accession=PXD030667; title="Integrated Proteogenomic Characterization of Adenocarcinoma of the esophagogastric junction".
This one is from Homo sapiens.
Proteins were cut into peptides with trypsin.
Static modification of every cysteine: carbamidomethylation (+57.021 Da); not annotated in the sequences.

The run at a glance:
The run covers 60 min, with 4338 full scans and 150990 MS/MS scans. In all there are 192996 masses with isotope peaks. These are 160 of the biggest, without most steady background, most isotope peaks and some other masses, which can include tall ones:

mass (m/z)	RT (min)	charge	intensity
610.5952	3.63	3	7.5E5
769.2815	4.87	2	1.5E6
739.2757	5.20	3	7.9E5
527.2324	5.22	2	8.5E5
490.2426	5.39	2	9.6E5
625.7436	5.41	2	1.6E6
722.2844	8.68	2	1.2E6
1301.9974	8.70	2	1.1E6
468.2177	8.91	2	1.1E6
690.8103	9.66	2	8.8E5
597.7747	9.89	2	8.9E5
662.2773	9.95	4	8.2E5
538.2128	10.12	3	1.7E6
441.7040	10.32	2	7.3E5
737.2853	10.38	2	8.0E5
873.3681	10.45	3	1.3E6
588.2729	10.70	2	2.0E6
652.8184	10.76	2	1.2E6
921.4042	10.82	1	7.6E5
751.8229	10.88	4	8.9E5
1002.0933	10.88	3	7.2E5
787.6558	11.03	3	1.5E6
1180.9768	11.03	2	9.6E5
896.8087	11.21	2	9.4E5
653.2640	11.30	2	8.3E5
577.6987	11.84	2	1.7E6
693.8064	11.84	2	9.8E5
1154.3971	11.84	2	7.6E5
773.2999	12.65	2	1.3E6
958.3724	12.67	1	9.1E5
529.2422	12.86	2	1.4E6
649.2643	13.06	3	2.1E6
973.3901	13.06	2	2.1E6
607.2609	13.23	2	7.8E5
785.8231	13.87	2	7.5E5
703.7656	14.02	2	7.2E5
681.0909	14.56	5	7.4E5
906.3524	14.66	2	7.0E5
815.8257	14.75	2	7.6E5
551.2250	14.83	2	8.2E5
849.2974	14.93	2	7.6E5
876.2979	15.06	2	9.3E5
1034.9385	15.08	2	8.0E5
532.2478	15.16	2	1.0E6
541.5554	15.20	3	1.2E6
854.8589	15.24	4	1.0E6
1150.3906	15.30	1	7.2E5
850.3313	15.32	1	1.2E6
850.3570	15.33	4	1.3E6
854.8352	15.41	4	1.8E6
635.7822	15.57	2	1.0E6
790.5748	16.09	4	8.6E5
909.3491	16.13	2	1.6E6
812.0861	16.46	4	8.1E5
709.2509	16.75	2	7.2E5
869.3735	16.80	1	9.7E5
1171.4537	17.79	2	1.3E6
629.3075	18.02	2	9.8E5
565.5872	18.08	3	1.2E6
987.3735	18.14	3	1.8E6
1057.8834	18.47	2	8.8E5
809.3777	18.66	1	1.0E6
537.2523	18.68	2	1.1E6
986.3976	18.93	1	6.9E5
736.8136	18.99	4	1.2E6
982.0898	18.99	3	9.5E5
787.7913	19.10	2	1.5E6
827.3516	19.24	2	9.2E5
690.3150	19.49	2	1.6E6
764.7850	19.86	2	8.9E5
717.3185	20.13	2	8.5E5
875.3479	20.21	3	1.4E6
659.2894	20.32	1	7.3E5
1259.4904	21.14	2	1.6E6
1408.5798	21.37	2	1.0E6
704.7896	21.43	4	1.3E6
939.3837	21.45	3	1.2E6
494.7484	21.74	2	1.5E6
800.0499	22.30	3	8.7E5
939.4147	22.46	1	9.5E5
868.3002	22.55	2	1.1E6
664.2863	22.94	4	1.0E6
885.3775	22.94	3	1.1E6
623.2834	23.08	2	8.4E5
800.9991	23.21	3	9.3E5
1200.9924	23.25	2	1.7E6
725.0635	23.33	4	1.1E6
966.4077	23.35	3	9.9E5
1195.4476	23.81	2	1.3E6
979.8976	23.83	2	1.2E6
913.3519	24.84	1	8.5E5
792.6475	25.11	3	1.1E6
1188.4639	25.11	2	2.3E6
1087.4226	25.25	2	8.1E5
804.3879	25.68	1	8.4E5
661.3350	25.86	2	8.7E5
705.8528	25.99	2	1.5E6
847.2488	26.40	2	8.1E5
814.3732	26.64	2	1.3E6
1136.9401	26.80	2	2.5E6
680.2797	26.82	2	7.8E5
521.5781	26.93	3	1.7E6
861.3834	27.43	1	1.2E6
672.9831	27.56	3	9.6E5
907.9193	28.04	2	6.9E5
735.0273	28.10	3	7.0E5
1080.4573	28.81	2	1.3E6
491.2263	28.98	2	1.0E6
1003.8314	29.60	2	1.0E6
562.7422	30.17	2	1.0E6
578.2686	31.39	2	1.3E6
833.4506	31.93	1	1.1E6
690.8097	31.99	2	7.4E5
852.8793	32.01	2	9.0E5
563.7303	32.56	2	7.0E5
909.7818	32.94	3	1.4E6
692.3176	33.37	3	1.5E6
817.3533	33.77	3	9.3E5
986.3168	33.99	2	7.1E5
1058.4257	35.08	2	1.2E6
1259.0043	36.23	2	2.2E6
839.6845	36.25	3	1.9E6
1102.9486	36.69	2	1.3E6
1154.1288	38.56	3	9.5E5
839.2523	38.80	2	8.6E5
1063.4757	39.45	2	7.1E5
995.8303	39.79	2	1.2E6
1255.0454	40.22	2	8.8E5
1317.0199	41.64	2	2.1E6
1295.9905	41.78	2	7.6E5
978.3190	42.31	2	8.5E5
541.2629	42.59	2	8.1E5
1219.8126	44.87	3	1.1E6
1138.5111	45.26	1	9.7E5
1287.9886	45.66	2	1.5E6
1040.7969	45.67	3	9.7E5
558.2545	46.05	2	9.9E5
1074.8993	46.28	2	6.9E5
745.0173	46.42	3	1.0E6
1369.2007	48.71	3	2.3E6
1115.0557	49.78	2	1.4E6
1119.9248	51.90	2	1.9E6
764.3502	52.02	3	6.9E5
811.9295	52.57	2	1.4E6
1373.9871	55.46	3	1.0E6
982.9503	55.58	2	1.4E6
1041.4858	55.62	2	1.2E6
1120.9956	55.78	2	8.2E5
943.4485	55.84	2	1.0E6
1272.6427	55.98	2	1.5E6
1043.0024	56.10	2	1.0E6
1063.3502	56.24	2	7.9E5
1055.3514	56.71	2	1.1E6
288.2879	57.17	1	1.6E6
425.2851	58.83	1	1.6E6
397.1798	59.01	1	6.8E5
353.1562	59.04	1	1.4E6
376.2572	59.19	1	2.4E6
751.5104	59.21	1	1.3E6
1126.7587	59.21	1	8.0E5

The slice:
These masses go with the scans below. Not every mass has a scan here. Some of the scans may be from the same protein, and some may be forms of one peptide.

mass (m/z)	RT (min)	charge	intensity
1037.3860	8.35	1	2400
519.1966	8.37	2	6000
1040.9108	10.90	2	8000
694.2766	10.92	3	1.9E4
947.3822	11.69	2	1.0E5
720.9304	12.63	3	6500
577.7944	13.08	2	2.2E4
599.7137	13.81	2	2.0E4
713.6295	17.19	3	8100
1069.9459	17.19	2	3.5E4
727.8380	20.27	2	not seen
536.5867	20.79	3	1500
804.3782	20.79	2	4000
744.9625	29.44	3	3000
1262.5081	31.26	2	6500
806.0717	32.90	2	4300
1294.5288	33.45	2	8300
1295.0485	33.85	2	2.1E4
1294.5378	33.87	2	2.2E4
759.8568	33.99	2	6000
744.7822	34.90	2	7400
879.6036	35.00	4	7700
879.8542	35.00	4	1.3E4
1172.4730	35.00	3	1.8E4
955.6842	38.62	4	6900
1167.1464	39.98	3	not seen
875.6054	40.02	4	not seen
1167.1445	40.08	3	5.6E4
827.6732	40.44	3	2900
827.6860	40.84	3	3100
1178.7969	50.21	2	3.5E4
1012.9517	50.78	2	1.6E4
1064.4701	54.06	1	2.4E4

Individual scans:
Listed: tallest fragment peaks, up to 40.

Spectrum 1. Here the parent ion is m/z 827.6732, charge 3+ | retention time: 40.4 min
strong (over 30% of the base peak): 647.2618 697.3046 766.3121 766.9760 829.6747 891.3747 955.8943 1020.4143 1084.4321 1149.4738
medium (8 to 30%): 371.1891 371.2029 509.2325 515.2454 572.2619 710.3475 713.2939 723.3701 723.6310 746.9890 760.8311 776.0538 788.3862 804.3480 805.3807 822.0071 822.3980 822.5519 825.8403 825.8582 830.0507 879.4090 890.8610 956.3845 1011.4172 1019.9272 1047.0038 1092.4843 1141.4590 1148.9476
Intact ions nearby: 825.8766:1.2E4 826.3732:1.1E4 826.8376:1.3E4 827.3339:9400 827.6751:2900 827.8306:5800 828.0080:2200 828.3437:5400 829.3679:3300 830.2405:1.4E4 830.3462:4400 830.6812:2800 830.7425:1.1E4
Shortlist:
1. ALEEEEMEQVGQAEHLEEEHD - 75%
Source protein: Golgi integral membrane protein 4 (GOLIM4, O00461), if the peptide is right
Annotation: y11++ = 647.26, y13++ = 760.83, y15++ = 890.86, y17++ = 1019.93, y18++ = 1084.43, y19++ = 1148.95, b5 = 572.26, y17-NH3++ = 1011.42, precursor-NH3+++ = 822.01, internal EHLE = 509.23

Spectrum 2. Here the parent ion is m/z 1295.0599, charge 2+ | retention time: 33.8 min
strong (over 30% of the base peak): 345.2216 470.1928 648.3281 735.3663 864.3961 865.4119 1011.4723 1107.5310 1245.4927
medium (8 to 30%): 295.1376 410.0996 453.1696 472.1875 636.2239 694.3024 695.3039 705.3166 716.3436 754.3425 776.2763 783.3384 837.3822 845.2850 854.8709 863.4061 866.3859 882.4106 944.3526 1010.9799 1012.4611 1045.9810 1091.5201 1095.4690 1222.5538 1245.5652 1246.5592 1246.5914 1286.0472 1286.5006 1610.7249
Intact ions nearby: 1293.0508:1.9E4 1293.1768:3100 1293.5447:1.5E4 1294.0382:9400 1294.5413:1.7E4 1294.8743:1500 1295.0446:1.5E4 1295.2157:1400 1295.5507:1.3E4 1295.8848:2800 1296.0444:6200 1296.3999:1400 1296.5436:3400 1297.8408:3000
Shortlist:
1. S[+79.9663]ANQSPQSVGSSGVDSGVESTSDGLR picked at isotope +1 - 50%
2. SANQS[+79.9663]PQSVGSSGVDSGVESTSDGLR picked at isotope +1 - 30%
The peaks do not settle the modification site.
Source protein: Phosphatidate phosphatase LPIN1 (LPIN1, Q14693), if the peptide is right
Annotation for the first candidate: y3 = 345.22, y6 = 648.33, y7 = 735.37, y8 = 864.40, y11 = 1107.53, y12 = 1222.55, y21++ = 1010.98, y22-NH3++ = 1045.98, b5-H3PO4 = 470.19, b7-H3PO4 = 695.30, b7-NH3 = 776.28, precursor-H3PO4++ = 1245.57, precursor-NH3++ = 1286.05

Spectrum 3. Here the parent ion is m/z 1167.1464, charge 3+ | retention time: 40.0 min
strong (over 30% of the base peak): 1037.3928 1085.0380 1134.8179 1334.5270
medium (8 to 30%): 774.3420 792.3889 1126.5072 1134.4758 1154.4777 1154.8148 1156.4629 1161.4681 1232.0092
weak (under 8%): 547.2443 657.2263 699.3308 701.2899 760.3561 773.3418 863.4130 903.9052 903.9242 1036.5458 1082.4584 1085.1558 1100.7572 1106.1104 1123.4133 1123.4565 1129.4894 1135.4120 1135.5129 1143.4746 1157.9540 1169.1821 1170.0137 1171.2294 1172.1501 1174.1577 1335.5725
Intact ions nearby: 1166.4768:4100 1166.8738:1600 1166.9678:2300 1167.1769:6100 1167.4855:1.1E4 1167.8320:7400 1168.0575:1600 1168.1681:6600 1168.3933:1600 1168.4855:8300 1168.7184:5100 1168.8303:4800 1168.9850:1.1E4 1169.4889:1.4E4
Shortlist:
1. ALEEEEMEQVGQAEHLEEEHDPS[+79.9663]PEEQDR - 60%
Source protein: Golgi integral membrane protein 4 (GOLIM4, O00461), if the peptide is right
Annotation: y4 = 547.24, y6 = 773.34, y8 = 1037.39, y19++ = 1156.46, y22++ = 1334.53, b6 = 701.29, b21++ = 1232.01, y9-NH3 = 1135.41, b16-NH3++ = 903.91, precursor-H3PO4+++ = 1134.48, precursor-NH3+++ = 1161.47, precursor-H3PO4+++ isotope = 1134.82

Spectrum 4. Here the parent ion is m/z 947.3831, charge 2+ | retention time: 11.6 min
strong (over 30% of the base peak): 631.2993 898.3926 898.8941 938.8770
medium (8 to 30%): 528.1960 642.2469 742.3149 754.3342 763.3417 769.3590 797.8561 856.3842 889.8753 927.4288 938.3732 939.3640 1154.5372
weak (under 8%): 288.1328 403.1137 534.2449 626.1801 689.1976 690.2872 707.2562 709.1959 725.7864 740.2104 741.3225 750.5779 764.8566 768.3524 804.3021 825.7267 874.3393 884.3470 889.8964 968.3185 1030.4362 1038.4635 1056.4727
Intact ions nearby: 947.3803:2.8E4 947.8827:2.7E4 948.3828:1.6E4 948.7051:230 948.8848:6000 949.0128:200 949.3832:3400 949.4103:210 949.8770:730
Shortlist:
1. SNS[+79.9663]QENVEASHPSQDGK - 75%
2. S[+79.9663]NSQENVEASHPSQDGK - 25%
The peaks do not settle the modification site.
Source protein: Amyloid-beta A4 precursor protein-binding family A member 1 (APBA1, Q02410)
Annotation for the first candidate: y5 = 534.24, y6 = 631.30, y7 = 768.35, y11 = 1154.54, y14++ = 763.34, b5 = 626.18, b6 = 740.21, b8 = 968.32, b16++ = 874.34, y10-NH3 = 1038.46, y14-H2O++ = 754.33, y15-H3PO4++ = 797.86, b5-H3PO4 = 528.20, b6-H3PO4 = 642.25, b7-H3PO4 = 741.32, precursor-H3PO4++ = 898.39, precursor-H2O++ = 938.37, precursor-NH3++ = 938.88, precursor-H3PO4++ isotope = 898.89

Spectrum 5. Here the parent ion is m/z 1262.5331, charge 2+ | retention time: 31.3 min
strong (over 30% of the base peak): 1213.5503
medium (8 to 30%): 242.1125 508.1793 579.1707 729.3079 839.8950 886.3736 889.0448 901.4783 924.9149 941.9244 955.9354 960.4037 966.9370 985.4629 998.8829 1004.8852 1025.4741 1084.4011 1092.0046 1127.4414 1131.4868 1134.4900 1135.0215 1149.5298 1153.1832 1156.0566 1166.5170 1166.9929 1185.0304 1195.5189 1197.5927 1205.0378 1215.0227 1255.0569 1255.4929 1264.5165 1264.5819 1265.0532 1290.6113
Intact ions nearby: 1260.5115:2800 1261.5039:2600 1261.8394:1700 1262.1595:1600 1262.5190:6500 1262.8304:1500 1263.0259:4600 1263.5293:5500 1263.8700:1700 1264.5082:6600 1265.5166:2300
Shortlist:
1. S[+79.9663]ASTESGFHNHTDTAEGDVIAAAR - 45%
2. SASTESGFHNHT[+79.9663]DTAEGDVIAAAR - 5%
The peaks do not settle the modification site.
Source protein: Amyloid-beta A4 precursor protein-binding family A member 1 (APBA1, Q02410), if the peptide is right
Annotation for the first candidate: y9 = 901.48, y22-NH3++ = 1135.02, b9-H3PO4 = 886.37, b23-NH3++ = 1166.99, precursor-H3PO4++ = 1213.55

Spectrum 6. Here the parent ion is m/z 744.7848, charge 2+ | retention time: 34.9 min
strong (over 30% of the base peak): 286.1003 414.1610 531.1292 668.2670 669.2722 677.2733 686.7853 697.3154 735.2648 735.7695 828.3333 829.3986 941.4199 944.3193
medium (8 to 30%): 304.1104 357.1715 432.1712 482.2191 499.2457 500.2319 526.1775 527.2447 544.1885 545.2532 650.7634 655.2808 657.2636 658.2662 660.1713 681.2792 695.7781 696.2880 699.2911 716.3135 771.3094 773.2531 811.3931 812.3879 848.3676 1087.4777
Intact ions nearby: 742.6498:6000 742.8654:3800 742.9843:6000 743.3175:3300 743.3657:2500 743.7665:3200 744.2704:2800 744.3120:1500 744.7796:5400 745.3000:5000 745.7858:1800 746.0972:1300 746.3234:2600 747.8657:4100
Shortlist:
1. ESTNLGNLEESS[+79.9663]E - 65%
2. ESTNLGNLEES[+79.9663]SE - 35%
The peaks do not settle the modification site.
Source protein: Rab proteins geranylgeranyltransferase component A 1 (CHM, P24386)
Annotation for the first candidate: y4 = 531.13, y5 = 660.17, y6 = 773.25, y8 = 944.32, b4 = 432.17, b5 = 545.25, b7 = 716.31, b8 = 829.40, b10 = 1087.48, y3-H3PO4 = 304.11, b4-H2O = 414.16, b5-H2O = 527.24, b7-NH3 = 699.29, b8-H2O = 811.39, b9-NH3 = 941.42, internal NLE = 357.17

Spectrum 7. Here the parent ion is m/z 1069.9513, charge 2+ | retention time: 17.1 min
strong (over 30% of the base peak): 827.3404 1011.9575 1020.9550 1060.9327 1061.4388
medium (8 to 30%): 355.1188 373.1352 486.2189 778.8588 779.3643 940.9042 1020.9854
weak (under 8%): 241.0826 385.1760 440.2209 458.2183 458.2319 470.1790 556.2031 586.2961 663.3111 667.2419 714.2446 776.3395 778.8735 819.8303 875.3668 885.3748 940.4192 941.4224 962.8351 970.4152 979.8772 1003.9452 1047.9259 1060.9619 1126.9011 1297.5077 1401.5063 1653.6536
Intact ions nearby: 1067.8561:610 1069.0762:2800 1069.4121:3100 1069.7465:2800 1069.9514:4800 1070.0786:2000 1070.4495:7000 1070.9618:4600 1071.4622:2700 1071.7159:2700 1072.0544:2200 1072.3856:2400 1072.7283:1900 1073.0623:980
Shortlist:
1. EENLPDENEEQKQS[+79.9663]NQK - 90%
Source protein: Golgi integral membrane protein 4 (GOLIM4, O00461)
Annotation: y7 = 940.42, y15++ = 940.90, b3 = 373.14, b4 = 486.22, b7 = 827.34, y4-H3PO4 = 458.23, y5-H3PO4 = 586.30, y5-NH3 = 667.24, y14-NH3++ = 875.37, b2-H2O = 241.08, precursor-H3PO4++ = 1020.96, precursor-H2O++ = 1060.93, precursor-NH3++ = 1061.44

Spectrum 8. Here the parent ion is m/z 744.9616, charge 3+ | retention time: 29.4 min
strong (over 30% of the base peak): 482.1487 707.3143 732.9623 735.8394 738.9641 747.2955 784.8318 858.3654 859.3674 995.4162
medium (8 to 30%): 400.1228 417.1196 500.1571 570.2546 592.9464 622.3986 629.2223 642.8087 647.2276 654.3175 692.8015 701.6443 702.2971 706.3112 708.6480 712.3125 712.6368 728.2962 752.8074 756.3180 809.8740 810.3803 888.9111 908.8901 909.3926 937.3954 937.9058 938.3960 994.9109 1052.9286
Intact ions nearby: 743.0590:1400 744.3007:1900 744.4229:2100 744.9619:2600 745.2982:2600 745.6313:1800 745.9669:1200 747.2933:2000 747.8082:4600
Shortlist:
1. EDDGTFGEYS[+79.9663]DAEDHKPLK - 75%
2. EDDGTFGEY[+79.9663]SDAEDHKPLK - 15%
The peaks do not settle the modification site.
Source protein: Neuronal cell adhesion molecule (NRCAM, Q92823)
Annotation for the first candidate: y5 = 622.40, y12++ = 756.32, y13++ = 784.83, y14++ = 858.37, y15++ = 908.89, y16++ = 937.40, y17++ = 994.91, b4 = 417.12, y11-H3PO4++ = 642.81, y13-H3PO4++ = 735.84, b5-H2O = 500.16, b6-H2O = 647.23, precursor-H3PO4+++ = 712.31, precursor-H2O+++ = 738.96, y15++ isotope = 909.39

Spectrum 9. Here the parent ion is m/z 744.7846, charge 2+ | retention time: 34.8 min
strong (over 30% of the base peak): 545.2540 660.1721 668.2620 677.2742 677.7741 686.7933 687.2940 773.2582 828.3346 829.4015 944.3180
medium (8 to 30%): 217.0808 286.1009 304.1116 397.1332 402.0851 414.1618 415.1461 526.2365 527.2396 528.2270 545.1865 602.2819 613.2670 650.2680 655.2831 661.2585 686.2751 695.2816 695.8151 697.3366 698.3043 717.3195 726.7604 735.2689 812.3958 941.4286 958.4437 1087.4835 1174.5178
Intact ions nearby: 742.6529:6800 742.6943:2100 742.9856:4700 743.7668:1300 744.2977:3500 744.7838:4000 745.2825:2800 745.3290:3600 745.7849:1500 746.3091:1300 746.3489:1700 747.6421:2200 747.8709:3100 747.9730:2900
Shortlist:
1. ESTNLGNLEESS[+79.9663]E - 70%
2. ESTNLGNLEES[+79.9663]SE - 25%
The peaks do not settle the modification site.
Source protein: Rab proteins geranylgeranyltransferase component A 1 (CHM, P24386)
Annotation for the first candidate: y3 = 402.09, y5 = 660.17, y6 = 773.26, y8 = 944.32, b2 = 217.08, b5 = 545.25, b8 = 829.40, b9 = 958.44, b10 = 1087.48, b11 = 1174.52, y3-H3PO4 = 304.11, b4-H2O = 414.16, b4-NH3 = 415.15, b5-H2O = 527.24, b5-NH3 = 528.23, b7-H2O = 698.30

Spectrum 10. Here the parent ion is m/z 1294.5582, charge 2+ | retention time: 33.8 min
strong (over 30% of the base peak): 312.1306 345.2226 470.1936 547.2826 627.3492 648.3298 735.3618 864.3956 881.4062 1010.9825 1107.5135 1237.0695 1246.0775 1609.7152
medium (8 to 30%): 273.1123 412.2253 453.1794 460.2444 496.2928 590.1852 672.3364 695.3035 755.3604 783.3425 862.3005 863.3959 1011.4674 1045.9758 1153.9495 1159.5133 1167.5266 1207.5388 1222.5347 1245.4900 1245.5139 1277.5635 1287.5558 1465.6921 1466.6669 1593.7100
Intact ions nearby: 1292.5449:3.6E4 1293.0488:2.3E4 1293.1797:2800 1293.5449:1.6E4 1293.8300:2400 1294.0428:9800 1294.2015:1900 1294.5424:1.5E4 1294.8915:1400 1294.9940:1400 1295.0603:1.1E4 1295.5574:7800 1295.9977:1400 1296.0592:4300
Shortlist:
1. SANQS[+79.9663]PQSVGSSGVDSGVESTSDGLR - 70%
2. S[+79.9663]ANQSPQSVGSSGVDSGVESTSDGLR - 20%
The peaks do not settle the modification site.
Source protein: Phosphatidate phosphatase LPIN1 (LPIN1, Q14693)
Annotation for the first candidate: y3 = 345.22, y4 = 460.24, y5 = 547.28, y6 = 648.33, y7 = 735.36, y8 = 864.40, y11 = 1107.51, y12 = 1222.53, y15 = 1465.69, y17 = 1609.72, y21++ = 1010.98, b5-H3PO4 = 470.19, b7-H3PO4 = 695.30, b8-H2O = 862.30, b9-H3PO4 = 881.41

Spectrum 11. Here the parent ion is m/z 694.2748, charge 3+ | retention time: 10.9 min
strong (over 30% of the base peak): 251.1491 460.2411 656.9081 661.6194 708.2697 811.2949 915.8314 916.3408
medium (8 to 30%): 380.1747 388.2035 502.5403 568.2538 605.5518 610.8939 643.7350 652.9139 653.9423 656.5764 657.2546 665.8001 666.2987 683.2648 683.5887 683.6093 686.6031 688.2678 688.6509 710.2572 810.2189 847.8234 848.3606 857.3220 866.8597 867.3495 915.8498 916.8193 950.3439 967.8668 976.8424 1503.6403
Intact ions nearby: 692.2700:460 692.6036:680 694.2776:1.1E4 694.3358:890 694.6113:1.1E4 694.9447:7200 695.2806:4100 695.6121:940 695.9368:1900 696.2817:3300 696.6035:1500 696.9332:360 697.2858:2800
Shortlist:
1. LHHYDERS[+79.9663]DGESDSPEK - 90%
Source protein: Amyloid-beta A4 precursor protein-binding family A member 1 (APBA1, Q02410)
Annotation: y4 = 460.24, y8 = 848.36, y12++ = 708.27, y15++ = 915.85, y15+++ = 610.89, b2 = 251.15, b3 = 388.20, b5 = 666.30, b11++ = 710.26, b13++ = 811.29, b16++ = 967.87, y15-H3PO4++ = 866.86, b9-H3PO4++ = 568.25, precursor-H3PO4+++ = 661.62, precursor-H2O+++ = 688.27

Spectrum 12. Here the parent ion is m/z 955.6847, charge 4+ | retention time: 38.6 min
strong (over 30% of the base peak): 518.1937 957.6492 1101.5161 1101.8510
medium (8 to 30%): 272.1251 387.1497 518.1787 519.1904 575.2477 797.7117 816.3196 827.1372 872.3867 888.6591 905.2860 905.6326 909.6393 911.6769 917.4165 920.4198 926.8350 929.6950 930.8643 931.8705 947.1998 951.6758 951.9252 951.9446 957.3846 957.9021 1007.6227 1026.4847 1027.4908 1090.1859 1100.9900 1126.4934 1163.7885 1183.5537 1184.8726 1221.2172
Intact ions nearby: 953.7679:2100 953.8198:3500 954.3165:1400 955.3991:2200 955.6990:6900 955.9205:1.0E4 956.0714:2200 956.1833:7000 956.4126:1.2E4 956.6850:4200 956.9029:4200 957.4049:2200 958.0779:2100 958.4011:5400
Shortlist:
1. AAEDMPEAEQDLERPPTPAGGRPDS[+79.9663]PGLQAPAGQQR - 45%
2. AAEDMPEAEQDLERPPT[+79.9663]PAGGRPDSPGLQAPAGQQR - 15%
The peaks do not settle the modification site.
Source protein: Amyloid-beta A4 precursor protein-binding family A member 1 (APBA1, Q02410), if the peptide is right
Annotation for the first candidate: y23+++ = 797.71, y31+++ = 1101.52, y33+++ = 1183.55, b3 = 272.13, b4 = 387.15, b5 = 518.19, y31+++ isotope = 1101.85

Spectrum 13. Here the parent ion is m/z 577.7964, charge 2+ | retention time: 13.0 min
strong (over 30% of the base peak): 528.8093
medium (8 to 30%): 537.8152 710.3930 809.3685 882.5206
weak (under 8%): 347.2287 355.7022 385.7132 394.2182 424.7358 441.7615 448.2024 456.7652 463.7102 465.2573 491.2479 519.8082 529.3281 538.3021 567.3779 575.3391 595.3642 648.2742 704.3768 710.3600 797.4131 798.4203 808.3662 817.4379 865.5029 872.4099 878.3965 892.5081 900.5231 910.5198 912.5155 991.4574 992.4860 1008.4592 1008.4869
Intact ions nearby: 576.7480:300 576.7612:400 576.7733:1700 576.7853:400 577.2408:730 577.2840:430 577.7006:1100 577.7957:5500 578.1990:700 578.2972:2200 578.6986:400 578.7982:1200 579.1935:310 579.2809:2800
Shortlist:
1. RKS[+79.9663]QLDSLK - 99%
Source protein: Phosphatidate phosphatase LPIN1 (LPIN1, Q14693)
Annotation: y3 = 347.23, y5 = 575.34, b6 = 808.37, b7++ = 448.20, b8 = 1008.49, b5-H3PO4 = 595.36, b6-H3PO4 = 710.39, b6-H3PO4++ = 355.70, b8-NH3 = 991.46, precursor-H3PO4++ = 528.81

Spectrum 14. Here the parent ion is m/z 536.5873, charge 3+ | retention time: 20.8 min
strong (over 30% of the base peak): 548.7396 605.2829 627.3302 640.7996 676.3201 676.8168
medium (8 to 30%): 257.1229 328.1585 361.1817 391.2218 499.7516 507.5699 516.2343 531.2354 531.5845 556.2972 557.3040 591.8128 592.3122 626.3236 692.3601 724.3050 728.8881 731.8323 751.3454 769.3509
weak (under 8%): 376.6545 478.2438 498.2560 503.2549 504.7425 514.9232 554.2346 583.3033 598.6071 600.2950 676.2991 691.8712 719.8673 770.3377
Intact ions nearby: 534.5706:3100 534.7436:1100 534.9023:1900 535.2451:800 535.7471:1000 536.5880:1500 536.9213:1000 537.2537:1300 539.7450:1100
Shortlist:
1. AGQAALSERS[+79.9663]PVADR - 95%
Source protein: E3 ubiquitin-protein ligase TTC3 (TTC3, P53804)
Annotation: y3 = 361.18, y5 = 557.30, y6 = 724.31, y9++ = 548.74, y10++ = 605.28, y11++ = 640.80, y12++ = 676.32, b3 = 257.12, b4 = 328.16, y6-H3PO4 = 626.32, y9-H3PO4++ = 499.75, y10-H3PO4++ = 556.30, y11-H3PO4++ = 591.81, y12-H3PO4++ = 627.33, y13-NH3++ = 731.83, y14-H3PO4++ = 719.87, y11-H3PO4++ isotope = 592.31, y12++ isotope = 676.82

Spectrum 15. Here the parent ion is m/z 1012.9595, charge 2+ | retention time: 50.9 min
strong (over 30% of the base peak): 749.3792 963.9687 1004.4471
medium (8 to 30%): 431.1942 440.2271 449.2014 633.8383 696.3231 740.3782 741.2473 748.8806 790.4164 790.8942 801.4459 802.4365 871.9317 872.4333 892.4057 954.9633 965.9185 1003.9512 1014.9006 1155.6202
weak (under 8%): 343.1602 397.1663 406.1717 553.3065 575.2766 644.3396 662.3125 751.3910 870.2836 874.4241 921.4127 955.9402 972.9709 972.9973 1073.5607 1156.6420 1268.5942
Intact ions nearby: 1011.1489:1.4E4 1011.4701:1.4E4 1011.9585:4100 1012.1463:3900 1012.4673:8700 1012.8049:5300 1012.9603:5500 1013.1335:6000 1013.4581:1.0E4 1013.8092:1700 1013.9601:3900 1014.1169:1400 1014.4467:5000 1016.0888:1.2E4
Shortlist:
1. SPYT[+79.9663]PDEPKEPIWVMR - 65%
2. S[+79.9663]PYTPDEPKEPIWVMR - 25%
The peaks do not settle the modification site.
Source protein: Amyloid-beta A4 precursor protein-binding family A member 1 (APBA1, Q02410)
Annotation for the first candidate: y6 = 801.45, y9 = 1155.62, y12++ = 748.88, b6 = 741.25, b7 = 870.28, y10-H2O++ = 633.84, y12-NH3++ = 740.38, y14-H3PO4++ = 871.93, b4-H3PO4 = 431.19, precursor-H3PO4++ = 963.97, precursor-H2O++ = 1003.95, precursor-NH3++ = 1004.45, internal PDEPKE = 696.32, y14-H3PO4++ isotope = 872.43

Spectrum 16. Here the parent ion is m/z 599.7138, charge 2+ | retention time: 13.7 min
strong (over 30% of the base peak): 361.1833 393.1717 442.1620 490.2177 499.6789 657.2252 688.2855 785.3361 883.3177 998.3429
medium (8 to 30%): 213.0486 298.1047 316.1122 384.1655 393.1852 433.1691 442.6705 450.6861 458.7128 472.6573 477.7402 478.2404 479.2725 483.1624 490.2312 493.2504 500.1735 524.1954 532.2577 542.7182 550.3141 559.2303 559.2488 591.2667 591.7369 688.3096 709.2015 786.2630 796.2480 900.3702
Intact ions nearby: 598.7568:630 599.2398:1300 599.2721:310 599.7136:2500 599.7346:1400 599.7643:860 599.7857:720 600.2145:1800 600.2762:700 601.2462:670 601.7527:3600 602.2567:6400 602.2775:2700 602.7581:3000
Shortlist:
1. EADPES[+79.9663]EADR - 99%
Source protein: Golgi integral membrane protein 4 (GOLIM4, O00461)
Annotation: y3 = 361.18, y4 = 490.23, y5 = 657.23, y6 = 786.26, y7 = 883.32, y7++ = 442.16, y8 = 998.34, y8++ = 499.68, b3 = 316.11, b6 = 709.20, y5-H3PO4 = 559.25, y6-H3PO4 = 688.29, y7-H3PO4 = 785.34, y7-H3PO4++ = 393.17, y8-H3PO4 = 900.37, y8-H3PO4++ = 450.69, b3-H2O = 298.10, b5-H2O = 524.20

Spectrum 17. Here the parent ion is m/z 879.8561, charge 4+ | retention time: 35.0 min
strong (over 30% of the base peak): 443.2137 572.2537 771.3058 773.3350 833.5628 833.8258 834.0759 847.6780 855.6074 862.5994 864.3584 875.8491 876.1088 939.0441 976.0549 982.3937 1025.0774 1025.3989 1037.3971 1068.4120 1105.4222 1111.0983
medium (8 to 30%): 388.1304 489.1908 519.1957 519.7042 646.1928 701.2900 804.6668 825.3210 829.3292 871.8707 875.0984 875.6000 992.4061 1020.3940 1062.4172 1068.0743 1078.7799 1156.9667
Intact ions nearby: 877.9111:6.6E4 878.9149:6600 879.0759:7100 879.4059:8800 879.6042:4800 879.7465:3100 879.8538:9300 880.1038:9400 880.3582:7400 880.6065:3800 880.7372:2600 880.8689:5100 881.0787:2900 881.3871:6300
Shortlist:
1. ALEEEEM[+15.9949]EQVGQAEHLEEEHDPS[+79.9663]PEEQDR picked at isotope +1 - 80%
Source protein: Golgi integral membrane protein 4 (GOLIM4, O00461), if the peptide is right
Annotation: y6 = 773.34, y8 = 1037.40, y8++ = 519.20, y19+++ = 771.31, y23+++ = 939.04, y25+++ = 1025.08, y26+++ = 1068.07, y27+++ = 1111.10, b4 = 443.21, b5 = 572.25, b6 = 701.29, b9 = 1105.42, precursor-H2O++++ = 875.10, internal EEE = 388.13, y26+++ isotope = 1068.41

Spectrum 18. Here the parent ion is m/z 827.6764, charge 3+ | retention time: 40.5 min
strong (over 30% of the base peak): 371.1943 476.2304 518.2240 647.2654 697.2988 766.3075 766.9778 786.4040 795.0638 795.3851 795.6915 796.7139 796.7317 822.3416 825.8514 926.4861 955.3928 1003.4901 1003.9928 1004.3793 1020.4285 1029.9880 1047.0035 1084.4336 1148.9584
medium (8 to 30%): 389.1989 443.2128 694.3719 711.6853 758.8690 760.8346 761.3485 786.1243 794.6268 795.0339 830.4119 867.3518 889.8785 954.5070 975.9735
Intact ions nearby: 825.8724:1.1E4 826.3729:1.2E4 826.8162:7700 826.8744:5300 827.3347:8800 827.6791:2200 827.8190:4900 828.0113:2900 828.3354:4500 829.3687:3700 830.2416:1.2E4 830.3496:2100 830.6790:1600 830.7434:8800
Shortlist:
1. ALEEEEMEQVGQAEHLEEEHD - 90%
Source protein: Golgi integral membrane protein 4 (GOLIM4, O00461)
Annotation: y11++ = 647.27, y13++ = 760.83, y16++ = 955.39, y18++ = 1084.43, y19++ = 1148.96, y19+++ = 766.31, b4 = 443.21

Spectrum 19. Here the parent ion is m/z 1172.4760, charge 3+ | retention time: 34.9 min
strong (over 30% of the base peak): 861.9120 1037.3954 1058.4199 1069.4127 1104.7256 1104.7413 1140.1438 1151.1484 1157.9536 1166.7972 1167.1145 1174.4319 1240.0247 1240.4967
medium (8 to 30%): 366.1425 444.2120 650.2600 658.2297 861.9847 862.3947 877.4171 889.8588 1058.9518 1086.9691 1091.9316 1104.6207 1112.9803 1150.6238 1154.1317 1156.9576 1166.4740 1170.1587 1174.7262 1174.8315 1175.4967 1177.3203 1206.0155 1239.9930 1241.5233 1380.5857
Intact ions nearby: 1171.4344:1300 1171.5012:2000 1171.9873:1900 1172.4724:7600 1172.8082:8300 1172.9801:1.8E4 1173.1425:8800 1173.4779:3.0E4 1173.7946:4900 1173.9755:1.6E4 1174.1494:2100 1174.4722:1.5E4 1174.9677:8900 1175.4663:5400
Shortlist:
1. ALEEEEM[+15.9949]EQVGQAEHLEEEHDPS[+79.9663]PEEQDR - 60%
Source protein: Golgi integral membrane protein 4 (GOLIM4, O00461), if the peptide is right
Annotation: y8 = 1037.40, y20++ = 1206.02, b21++ = 1240.02, precursor-CH4SO+++ = 1151.15, precursor-H2O+++ = 1166.47, precursor-NH3+++ = 1166.80

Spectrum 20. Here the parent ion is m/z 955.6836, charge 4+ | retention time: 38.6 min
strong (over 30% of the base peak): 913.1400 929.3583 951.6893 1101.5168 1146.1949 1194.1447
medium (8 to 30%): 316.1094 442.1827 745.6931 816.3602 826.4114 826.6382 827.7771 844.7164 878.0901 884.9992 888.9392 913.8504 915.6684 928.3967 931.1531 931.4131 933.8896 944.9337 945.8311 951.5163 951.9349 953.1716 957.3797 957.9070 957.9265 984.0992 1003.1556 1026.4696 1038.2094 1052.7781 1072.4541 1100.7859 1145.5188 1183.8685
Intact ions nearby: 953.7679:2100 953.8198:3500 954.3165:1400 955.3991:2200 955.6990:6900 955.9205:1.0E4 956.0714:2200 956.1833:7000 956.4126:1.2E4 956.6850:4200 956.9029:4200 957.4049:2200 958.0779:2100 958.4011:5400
Shortlist:
1. AAEDMPEAEQDLERPPTPAGGRPDS[+79.9663]PGLQAPAGQQR - 45%
2. AAEDMPEAEQDLERPPT[+79.9663]PAGGRPDSPGLQAPAGQQR - 10%
The peaks do not settle the modification site.
Source protein: Amyloid-beta A4 precursor protein-binding family A member 1 (APBA1, Q02410), if the peptide is right
Annotation for the first candidate: y22+++ = 745.69, y31+++ = 1101.52, y9-NH3 = 951.52

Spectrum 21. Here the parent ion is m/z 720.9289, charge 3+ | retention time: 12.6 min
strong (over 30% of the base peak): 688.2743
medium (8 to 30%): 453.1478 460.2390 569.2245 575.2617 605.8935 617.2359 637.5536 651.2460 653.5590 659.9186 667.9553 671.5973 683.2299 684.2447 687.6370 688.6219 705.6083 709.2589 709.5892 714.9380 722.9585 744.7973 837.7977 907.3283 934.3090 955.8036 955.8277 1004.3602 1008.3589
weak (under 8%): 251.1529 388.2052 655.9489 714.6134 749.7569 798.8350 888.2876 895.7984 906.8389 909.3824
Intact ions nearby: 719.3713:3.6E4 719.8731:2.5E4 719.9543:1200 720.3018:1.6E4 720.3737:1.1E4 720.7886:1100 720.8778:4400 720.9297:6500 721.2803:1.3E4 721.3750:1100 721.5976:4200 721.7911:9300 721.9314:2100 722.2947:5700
Shortlist:
1. LHHY[+79.9663]DERSDGES[+79.9663]DSPEK - 50%
2. LHHYDERS[+79.9663]DGES[+79.9663]DSPEK - 35%
The peaks do not settle the modification site.
Source protein: Amyloid-beta A4 precursor protein-binding family A member 1 (APBA1, Q02410)
Annotation for the first candidate: y4 = 460.24, y5 = 575.26, y15++ = 955.83, y15+++ = 637.55, b2 = 251.15, b3 = 388.21, b9++ = 617.24, y15-H3PO4++ = 906.84, b15-H2O++ = 934.31, precursor-H3PO4+++ = 688.27, precursor-H2O+++ = 714.94

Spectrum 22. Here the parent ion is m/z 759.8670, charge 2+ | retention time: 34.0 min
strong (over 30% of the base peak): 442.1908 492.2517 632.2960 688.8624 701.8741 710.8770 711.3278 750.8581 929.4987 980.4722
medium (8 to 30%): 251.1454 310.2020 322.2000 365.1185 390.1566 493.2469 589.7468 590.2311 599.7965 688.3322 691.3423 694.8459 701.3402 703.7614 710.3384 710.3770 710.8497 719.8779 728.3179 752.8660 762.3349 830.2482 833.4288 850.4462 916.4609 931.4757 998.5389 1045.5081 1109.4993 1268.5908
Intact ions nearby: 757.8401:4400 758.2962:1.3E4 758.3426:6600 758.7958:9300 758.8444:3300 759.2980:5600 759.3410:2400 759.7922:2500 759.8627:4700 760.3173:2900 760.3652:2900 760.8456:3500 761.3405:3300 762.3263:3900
Shortlist:
1. HLATS[+79.9663]PILSEGASR - 35%
Source protein: Phosphatidate phosphatase LPIN1 (LPIN1, Q14693), if the peptide is right
Annotation: y9 = 929.50, y12 = 1268.59, y13++ = 691.34, b2 = 251.15, b5 = 590.23, y10-H3PO4 = 998.54, b5-H3PO4 = 492.25, precursor-H3PO4++ = 710.88, precursor-H2O++ = 750.86

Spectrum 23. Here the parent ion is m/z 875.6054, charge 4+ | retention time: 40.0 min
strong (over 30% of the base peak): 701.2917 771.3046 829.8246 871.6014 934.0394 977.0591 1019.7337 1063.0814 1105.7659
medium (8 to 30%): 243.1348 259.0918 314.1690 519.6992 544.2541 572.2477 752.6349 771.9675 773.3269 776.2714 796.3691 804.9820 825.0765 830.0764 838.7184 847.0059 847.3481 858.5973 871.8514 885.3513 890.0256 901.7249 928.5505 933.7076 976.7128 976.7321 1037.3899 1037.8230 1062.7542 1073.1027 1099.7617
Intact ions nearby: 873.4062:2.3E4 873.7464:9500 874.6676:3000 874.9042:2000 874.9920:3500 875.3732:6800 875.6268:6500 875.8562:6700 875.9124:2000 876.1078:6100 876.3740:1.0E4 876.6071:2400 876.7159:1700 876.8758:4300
Shortlist:
1. ALEEEEMEQVGQAEHLEEEHDPS[+79.9663]PEEQDR - 90%
Source protein: Golgi integral membrane protein 4 (GOLIM4, O00461)
Annotation: y6 = 773.33, y8 = 1037.39, y19+++ = 771.30, y21+++ = 847.01, y22+++ = 890.03, y23+++ = 933.71, y24+++ = 976.73, y25+++ = 1019.73, y26+++ = 1062.75, y27+++ = 1105.77, b3 = 314.17, b5 = 572.25, b6 = 701.29, b15-NH3++ = 847.35, y23+++ isotope = 934.04, y24+++ isotope = 977.06, y26+++ isotope = 1063.08

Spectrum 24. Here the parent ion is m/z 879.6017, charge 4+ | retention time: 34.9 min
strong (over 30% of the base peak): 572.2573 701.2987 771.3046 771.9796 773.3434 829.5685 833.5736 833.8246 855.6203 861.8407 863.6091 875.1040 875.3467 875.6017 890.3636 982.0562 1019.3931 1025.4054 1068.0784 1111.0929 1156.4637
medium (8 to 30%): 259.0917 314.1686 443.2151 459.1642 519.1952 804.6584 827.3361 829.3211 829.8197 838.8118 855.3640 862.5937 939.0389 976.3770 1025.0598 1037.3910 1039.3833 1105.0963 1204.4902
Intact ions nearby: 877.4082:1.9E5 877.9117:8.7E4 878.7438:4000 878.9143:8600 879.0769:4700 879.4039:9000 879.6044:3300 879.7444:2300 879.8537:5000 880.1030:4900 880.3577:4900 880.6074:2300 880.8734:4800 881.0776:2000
Compared with scan 23, this peptide measures about 15.99 Da heavier. Recurring here: that scan's b3, b5, b6, y6, y8 and y19+++. Shifted by that mass, divided by the ion's charge: scan 23's y23+++ to 939.04, y24+++ to 982.06, y25+++ to 1025.06, y26+++ to 1068.08, y27+++ to 1111.09.
Shortlist:
1. ALEEEEM[+15.9949]EQVGQAEHLEEEHDPS[+79.9663]PEEQDR - 90%
Source protein: Golgi integral membrane protein 4 (GOLIM4, O00461)
Annotation: y6 = 773.34, y8 = 1037.39, y8++ = 519.20, y13++ = 838.81, y19++ = 1156.46, y19+++ = 771.30, y23+++ = 939.04, y24+++ = 982.06, y25+++ = 1025.06, y26+++ = 1068.08, y27+++ = 1111.09, y27++++ = 833.57, y28++++ = 861.84, b3 = 314.17, b4 = 443.22, b5 = 572.26, b6 = 701.30, b10 = 1204.49, y8-H2O = 1019.39, b15-NH3++ = 855.36, precursor-CH4SO++++ = 863.61, precursor-H2O++++ = 875.10, precursor-NH3++++ = 875.35, internal EE = 259.09, y27++++ isotope = 833.82, precursor-NH3++++ isotope = 875.60

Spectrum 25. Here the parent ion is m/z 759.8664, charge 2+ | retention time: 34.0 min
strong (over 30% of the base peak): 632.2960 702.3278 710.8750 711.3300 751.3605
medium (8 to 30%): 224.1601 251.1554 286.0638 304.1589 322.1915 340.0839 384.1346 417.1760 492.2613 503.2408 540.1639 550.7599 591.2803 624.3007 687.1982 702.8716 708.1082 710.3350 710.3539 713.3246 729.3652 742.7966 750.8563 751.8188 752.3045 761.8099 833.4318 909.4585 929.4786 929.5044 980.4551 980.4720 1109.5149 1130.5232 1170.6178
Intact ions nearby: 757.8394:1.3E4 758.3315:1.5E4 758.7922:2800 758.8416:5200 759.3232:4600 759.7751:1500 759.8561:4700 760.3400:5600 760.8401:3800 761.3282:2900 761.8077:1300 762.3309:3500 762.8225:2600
Shortlist:
1. HLATS[+79.9663]PILSEGASR - 55%
Source protein: Phosphatidate phosphatase LPIN1 (LPIN1, Q14693), if the peptide is right
Annotation: y9 = 929.50, b3 = 322.19, y7-NH3 = 702.33, y12-H3PO4 = 1170.62, b5-H3PO4 = 492.26, precursor-H3PO4++ = 710.88, precursor-H2O++ = 750.86, precursor-NH3++ = 751.36

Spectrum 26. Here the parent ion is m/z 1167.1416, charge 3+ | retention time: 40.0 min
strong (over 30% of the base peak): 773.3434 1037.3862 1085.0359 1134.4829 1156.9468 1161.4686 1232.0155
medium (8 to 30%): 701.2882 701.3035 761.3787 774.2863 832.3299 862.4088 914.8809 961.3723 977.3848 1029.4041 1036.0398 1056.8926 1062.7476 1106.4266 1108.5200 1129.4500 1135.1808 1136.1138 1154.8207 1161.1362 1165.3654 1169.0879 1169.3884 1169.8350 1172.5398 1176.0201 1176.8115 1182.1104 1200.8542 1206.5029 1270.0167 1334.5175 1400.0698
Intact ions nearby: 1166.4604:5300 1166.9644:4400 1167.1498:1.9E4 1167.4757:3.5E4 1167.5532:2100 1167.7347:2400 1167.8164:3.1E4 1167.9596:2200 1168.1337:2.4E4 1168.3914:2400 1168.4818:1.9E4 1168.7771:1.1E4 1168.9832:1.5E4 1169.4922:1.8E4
The same neutral mass as scan 23, in a different charge state and at about the same time. Recurring here: scan 23's b6, y6, y8 and y26+++.
Shortlist:
1. ALEEEEMEQVGQAEHLEEEHDPS[+79.9663]PEEQDR - 90%
Source protein: Golgi integral membrane protein 4 (GOLIM4, O00461)
Annotation: y6 = 773.34, y8 = 1037.39, y12++ = 774.29, y21++ = 1270.02, y22++ = 1334.52, y23++ = 1400.07, y26+++ = 1062.75, b6 = 701.30, b7 = 832.33, b8 = 961.37, b21++ = 1232.02, y15-H3PO4++ = 914.88, precursor-H3PO4+++ = 1134.48, precursor-H2O+++ = 1161.14, precursor-NH3+++ = 1161.47

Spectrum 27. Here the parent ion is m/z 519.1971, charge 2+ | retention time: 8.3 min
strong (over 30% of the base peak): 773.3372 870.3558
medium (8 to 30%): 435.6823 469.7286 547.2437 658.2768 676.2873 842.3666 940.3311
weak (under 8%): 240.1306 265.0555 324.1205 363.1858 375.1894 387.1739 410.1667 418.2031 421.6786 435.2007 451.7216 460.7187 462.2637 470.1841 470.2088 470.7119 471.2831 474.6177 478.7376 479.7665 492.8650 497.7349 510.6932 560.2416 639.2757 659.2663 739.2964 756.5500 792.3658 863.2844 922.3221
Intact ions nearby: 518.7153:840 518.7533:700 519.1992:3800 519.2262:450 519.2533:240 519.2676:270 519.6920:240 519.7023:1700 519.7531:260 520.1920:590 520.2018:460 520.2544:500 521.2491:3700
Shortlist:
1. PS[+79.9663]PEEQDR - 99%
Source protein: Golgi integral membrane protein 4 (GOLIM4, O00461)
Annotation: y3 = 418.20, y4 = 547.24, y5 = 676.29, y6 = 773.34, y6++ = 387.17, y7 = 940.33, b2 = 265.06, b7 = 863.28, y5-H2O = 658.28, y5-NH3 = 659.27, y7-H3PO4 = 842.37, y7-H2O = 922.32, y7-H3PO4++ = 421.68, precursor-H3PO4++ = 470.21

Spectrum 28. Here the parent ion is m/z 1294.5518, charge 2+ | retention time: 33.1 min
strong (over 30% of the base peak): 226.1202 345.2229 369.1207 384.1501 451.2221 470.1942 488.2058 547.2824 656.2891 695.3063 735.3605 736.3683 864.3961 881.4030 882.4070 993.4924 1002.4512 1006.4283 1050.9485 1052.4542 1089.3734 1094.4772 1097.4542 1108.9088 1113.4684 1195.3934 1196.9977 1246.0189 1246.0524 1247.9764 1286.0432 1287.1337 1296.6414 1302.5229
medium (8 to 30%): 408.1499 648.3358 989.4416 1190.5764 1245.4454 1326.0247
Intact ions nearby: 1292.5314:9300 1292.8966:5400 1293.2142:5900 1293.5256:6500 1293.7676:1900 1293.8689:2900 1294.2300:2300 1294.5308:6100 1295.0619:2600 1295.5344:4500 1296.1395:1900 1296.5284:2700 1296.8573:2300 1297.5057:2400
Shortlist:
1. SANQSPQSVGSSGVDS[+79.9663]GVESTSDGLR - 85%
Source protein: Phosphatidate phosphatase LPIN1 (LPIN1, Q14693)
Annotation: y3 = 345.22, y5 = 547.28, y6 = 648.34, y7 = 735.36, y8 = 864.40, y12 = 1302.52, y20++ = 1002.45, y21++ = 1050.95, y22++ = 1094.48, b5 = 488.21, b4-NH3 = 384.15, b5-H2O = 470.19, b7-H2O = 695.31, b9-H2O = 881.40, b9-NH3 = 882.41, b12-NH3 = 1113.47, precursor-NH3++ = 1286.04, internal PQ = 226.12

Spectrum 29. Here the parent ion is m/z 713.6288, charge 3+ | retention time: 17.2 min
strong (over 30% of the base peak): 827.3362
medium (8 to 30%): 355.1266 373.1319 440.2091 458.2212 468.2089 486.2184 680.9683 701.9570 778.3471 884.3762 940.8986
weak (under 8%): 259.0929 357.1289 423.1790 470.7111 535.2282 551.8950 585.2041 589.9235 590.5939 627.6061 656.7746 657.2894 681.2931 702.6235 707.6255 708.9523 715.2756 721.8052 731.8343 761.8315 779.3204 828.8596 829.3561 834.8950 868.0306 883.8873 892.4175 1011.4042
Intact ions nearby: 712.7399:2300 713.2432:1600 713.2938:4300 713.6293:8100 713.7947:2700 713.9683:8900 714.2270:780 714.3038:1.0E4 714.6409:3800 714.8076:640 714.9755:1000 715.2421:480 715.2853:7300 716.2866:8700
Same neutral mass as scan 7, at another charge and at about the same time. The peaks in common include scan 7's b3, b4, b7 and y15++.
Shortlist:
1. EENLPDENEEQKQS[+79.9663]NQK - 90%
Source protein: Golgi integral membrane protein 4 (GOLIM4, O00461)
Annotation: y7++ = 470.71, y8++ = 535.23, y10++ = 656.77, y14++ = 883.89, y15++ = 940.90, y15+++ = 627.61, b2 = 259.09, b3 = 373.13, b4 = 486.22, b7 = 827.34, y13-H3PO4++ = 778.35, y14-H3PO4++ = 834.90, b3-H2O = 355.13, b4-H2O = 468.21, a4 = 458.22, precursor-H3PO4+++ = 680.97, precursor-H2O+++ = 707.63, internal NLPD = 440.21

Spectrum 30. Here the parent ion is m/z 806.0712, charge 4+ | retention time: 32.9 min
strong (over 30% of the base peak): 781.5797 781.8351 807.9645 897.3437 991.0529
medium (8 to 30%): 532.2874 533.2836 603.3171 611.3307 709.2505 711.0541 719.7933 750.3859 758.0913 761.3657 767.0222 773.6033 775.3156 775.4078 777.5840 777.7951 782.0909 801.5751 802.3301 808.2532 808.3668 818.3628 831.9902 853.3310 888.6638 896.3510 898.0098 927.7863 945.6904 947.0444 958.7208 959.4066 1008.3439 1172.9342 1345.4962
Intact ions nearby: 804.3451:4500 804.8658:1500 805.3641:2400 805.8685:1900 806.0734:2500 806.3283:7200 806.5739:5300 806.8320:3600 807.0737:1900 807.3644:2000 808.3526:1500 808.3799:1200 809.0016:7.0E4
Shortlist:
1. LHHYDERSDGES[+79.9663]DS[+79.9663]PEKEAEFAPYPR - 20%
2. LHHYDERS[+79.9663]DGESDS[+79.9663]PEKEAEFAPYPR - 20%
3. LHHY[+79.9663]DERSDGESDS[+79.9663]PEKEAEFAPYPR - 10%
4. LHHYDERS[+79.9663]DGES[+79.9663]DSPEKEAEFAPYPR - 5%
The peaks do not settle the modification site.
Source protein: Amyloid-beta A4 precursor protein-binding family A member 1 (APBA1, Q02410), if the peptide is right
Annotation for the first candidate: y4 = 532.29, y5 = 603.32, y6 = 750.39, y24+++ = 991.05, b22++ = 1345.50, b22+++ = 897.34, precursor-H3PO4++++ = 781.58, precursor-H2O++++ = 801.58, precursor-H3PO4++++ isotope = 781.84, precursor-H3PO4++++ 2nd isotope = 782.09

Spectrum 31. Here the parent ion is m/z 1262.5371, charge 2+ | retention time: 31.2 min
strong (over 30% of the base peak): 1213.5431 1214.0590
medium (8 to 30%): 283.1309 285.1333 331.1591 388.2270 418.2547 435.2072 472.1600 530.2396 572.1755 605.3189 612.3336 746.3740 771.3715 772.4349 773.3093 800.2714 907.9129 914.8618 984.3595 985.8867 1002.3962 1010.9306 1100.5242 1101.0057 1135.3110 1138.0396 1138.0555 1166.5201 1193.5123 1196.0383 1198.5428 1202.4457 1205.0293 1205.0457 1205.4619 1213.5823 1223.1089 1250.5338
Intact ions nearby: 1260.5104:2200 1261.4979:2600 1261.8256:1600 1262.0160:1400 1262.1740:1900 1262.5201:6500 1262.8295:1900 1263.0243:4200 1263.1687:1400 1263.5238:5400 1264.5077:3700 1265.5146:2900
Shortlist:
1. S[+79.9663]ASTESGFHNHTDTAEGDVIAAAR - 35%
2. SASTESGFHNHT[+79.9663]DTAEGDVIAAAR - 10%
3. SASTESGFHNHTDT[+79.9663]AEGDVIAAAR - 5%
The peaks do not settle the modification site.
Source protein: Amyloid-beta A4 precursor protein-binding family A member 1 (APBA1, Q02410), if the peptide is right
Annotation for the first candidate: y4 = 388.23, y8 = 772.43, b9 = 984.36, precursor-H3PO4++ = 1213.54

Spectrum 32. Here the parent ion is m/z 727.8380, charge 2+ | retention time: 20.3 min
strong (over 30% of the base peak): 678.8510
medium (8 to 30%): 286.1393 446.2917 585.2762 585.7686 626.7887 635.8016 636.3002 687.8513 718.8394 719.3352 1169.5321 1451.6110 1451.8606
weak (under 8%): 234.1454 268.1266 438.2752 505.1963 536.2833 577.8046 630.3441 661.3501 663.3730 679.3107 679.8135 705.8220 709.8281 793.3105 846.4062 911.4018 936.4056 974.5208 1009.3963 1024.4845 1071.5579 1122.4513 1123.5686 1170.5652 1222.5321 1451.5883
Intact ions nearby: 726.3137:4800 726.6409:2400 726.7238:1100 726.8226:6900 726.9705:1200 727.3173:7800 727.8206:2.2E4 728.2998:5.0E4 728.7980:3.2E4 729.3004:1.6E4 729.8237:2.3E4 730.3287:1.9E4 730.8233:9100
Shortlist:
1. PSTPKS[+79.9663]DSELVSK - 95%
Source protein: Phosphatidate phosphatase LPIN1 (LPIN1, Q14693)
Annotation: y2 = 234.15, y4 = 446.29, y10 = 1169.53, y10++ = 585.28, y11++ = 635.80, y12++ = 679.31, b3 = 286.14, b7 = 793.31, b9 = 1009.40, b9++ = 505.20, b10 = 1122.45, y8-H3PO4 = 846.41, y9-H3PO4 = 974.52, y10-H3PO4 = 1071.56, y10-H3PO4++ = 536.28, y11-H2O++ = 626.79, b3-H2O = 268.13, b9-H3PO4 = 911.40, b10-H3PO4 = 1024.48, b11-H3PO4 = 1123.57, precursor-H3PO4++ = 678.85, precursor-H2O++ = 718.84, precursor-NH3++ = 719.34, y11++ isotope = 636.30, y12++ isotope = 679.81

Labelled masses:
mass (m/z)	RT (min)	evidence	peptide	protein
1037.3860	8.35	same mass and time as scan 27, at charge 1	PS[+79.9663]PEEQDR	GOLIM4
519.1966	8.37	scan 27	PS[+79.9663]PEEQDR	GOLIM4
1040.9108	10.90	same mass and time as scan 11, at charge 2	LHHYDERS[+79.9663]DGESDSPEK	APBA1
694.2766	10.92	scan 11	LHHYDERS[+79.9663]DGESDSPEK	APBA1
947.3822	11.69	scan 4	SNS[+79.9663]QENVEASHPSQDGK (site uncertain)	APBA1
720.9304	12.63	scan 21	LHHY[+79.9663]DERSDGES[+79.9663]DSPEK (site uncertain)	APBA1
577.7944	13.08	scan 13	RKS[+79.9663]QLDSLK	LPIN1
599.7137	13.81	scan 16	EADPES[+79.9663]EADR	GOLIM4
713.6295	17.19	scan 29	EENLPDENEEQKQS[+79.9663]NQK	GOLIM4
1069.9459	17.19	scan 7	EENLPDENEEQKQS[+79.9663]NQK	GOLIM4
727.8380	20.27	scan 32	PSTPKS[+79.9663]DSELVSK	LPIN1
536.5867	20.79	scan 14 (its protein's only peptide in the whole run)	AGQAALSERS[+79.9663]PVADR	TTC3 (rests on one peptide)
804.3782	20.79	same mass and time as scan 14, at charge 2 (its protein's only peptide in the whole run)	AGQAALSERS[+79.9663]PVADR	TTC3 (rests on one peptide)
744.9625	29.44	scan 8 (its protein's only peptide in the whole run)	EDDGTFGEYS[+79.9663]DAEDHKPLK (site uncertain)	NRCAM (rests on one peptide)
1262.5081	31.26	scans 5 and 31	S[+79.9663]ASTESGFHNHTDTAEGDVIAAAR (only a guess)	APBA1, if the peptide is right
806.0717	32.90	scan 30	LHHYDERSDGES[+79.9663]DS[+79.9663]PEKEAEFAPYPR (only a guess)	APBA1, if the peptide is right
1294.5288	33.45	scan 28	SANQSPQSVGSSGVDS[+79.9663]GVESTSDGLR	LPIN1
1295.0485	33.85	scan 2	S[+79.9663]ANQSPQSVGSSGVDSGVESTSDGLR picked at isotope +1 (only a guess)	LPIN1, if the peptide is right
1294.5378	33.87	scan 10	SANQS[+79.9663]PQSVGSSGVDSGVESTSDGLR (site uncertain)	LPIN1
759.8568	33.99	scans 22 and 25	HLATS[+79.9663]PILSEGASR (uncertain)	LPIN1, if the peptide is right
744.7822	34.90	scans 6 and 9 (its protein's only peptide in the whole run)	ESTNLGNLEESS[+79.9663]E (site uncertain)	CHM (rests on one peptide)
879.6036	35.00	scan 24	ALEEEEM[+15.9949]EQVGQAEHLEEEHDPS[+79.9663]PEEQDR	GOLIM4
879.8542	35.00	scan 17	ALEEEEM[+15.9949]EQVGQAEHLEEEHDPS[+79.9663]PEEQDR picked at isotope +1 (uncertain)	GOLIM4, if the peptide is right
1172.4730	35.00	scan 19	ALEEEEM[+15.9949]EQVGQAEHLEEEHDPS[+79.9663]PEEQDR (uncertain)	GOLIM4, if the peptide is right
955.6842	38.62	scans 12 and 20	AAEDMPEAEQDLERPPTPAGGRPDS[+79.9663]PGLQAPAGQQR (only a guess)	APBA1, if the peptide is right
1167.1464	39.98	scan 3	ALEEEEMEQVGQAEHLEEEHDPS[+79.9663]PEEQDR (uncertain)	GOLIM4, if the peptide is right
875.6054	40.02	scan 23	ALEEEEMEQVGQAEHLEEEHDPS[+79.9663]PEEQDR	GOLIM4
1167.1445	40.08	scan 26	ALEEEEMEQVGQAEHLEEEHDPS[+79.9663]PEEQDR	GOLIM4
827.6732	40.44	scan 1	ALEEEEMEQVGQAEHLEEEHD (uncertain)	GOLIM4, if the peptide is right
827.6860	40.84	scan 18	ALEEEEMEQVGQAEHLEEEHD	GOLIM4
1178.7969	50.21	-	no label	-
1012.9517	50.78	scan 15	SPYT[+79.9663]PDEPKEPIWVMR (site uncertain)	APBA1
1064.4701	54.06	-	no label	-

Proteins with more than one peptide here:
- Scans 4, 11, 15 and 21: 3 peptides of Amyloid-beta A4 precursor protein-binding family A member 1 (APBA1, Q02410). These scans cover residues 235-251, 367-382 and 566-582 of its 837 residues. Scans 5, 12, 20, 30 and 31 may belong here too.
- Scans 7, 16, 18, 23, 24, 26, 27 and 29: 5 peptides of Golgi integral membrane protein 4 (GOLIM4, O00461). These scans cover residues 342-370, 533-542 and 570-586 of its 696 residues. Scans 1, 3, 17 and 19 may belong here too.
- Scans 10, 13, 28 and 32: 3 peptides of Phosphatidate phosphatase LPIN1 (LPIN1, Q14693). These scans cover residues 160-168, 247-259 and 434-459 of its 890 residues. Scans 2, 22 and 25 may belong here too.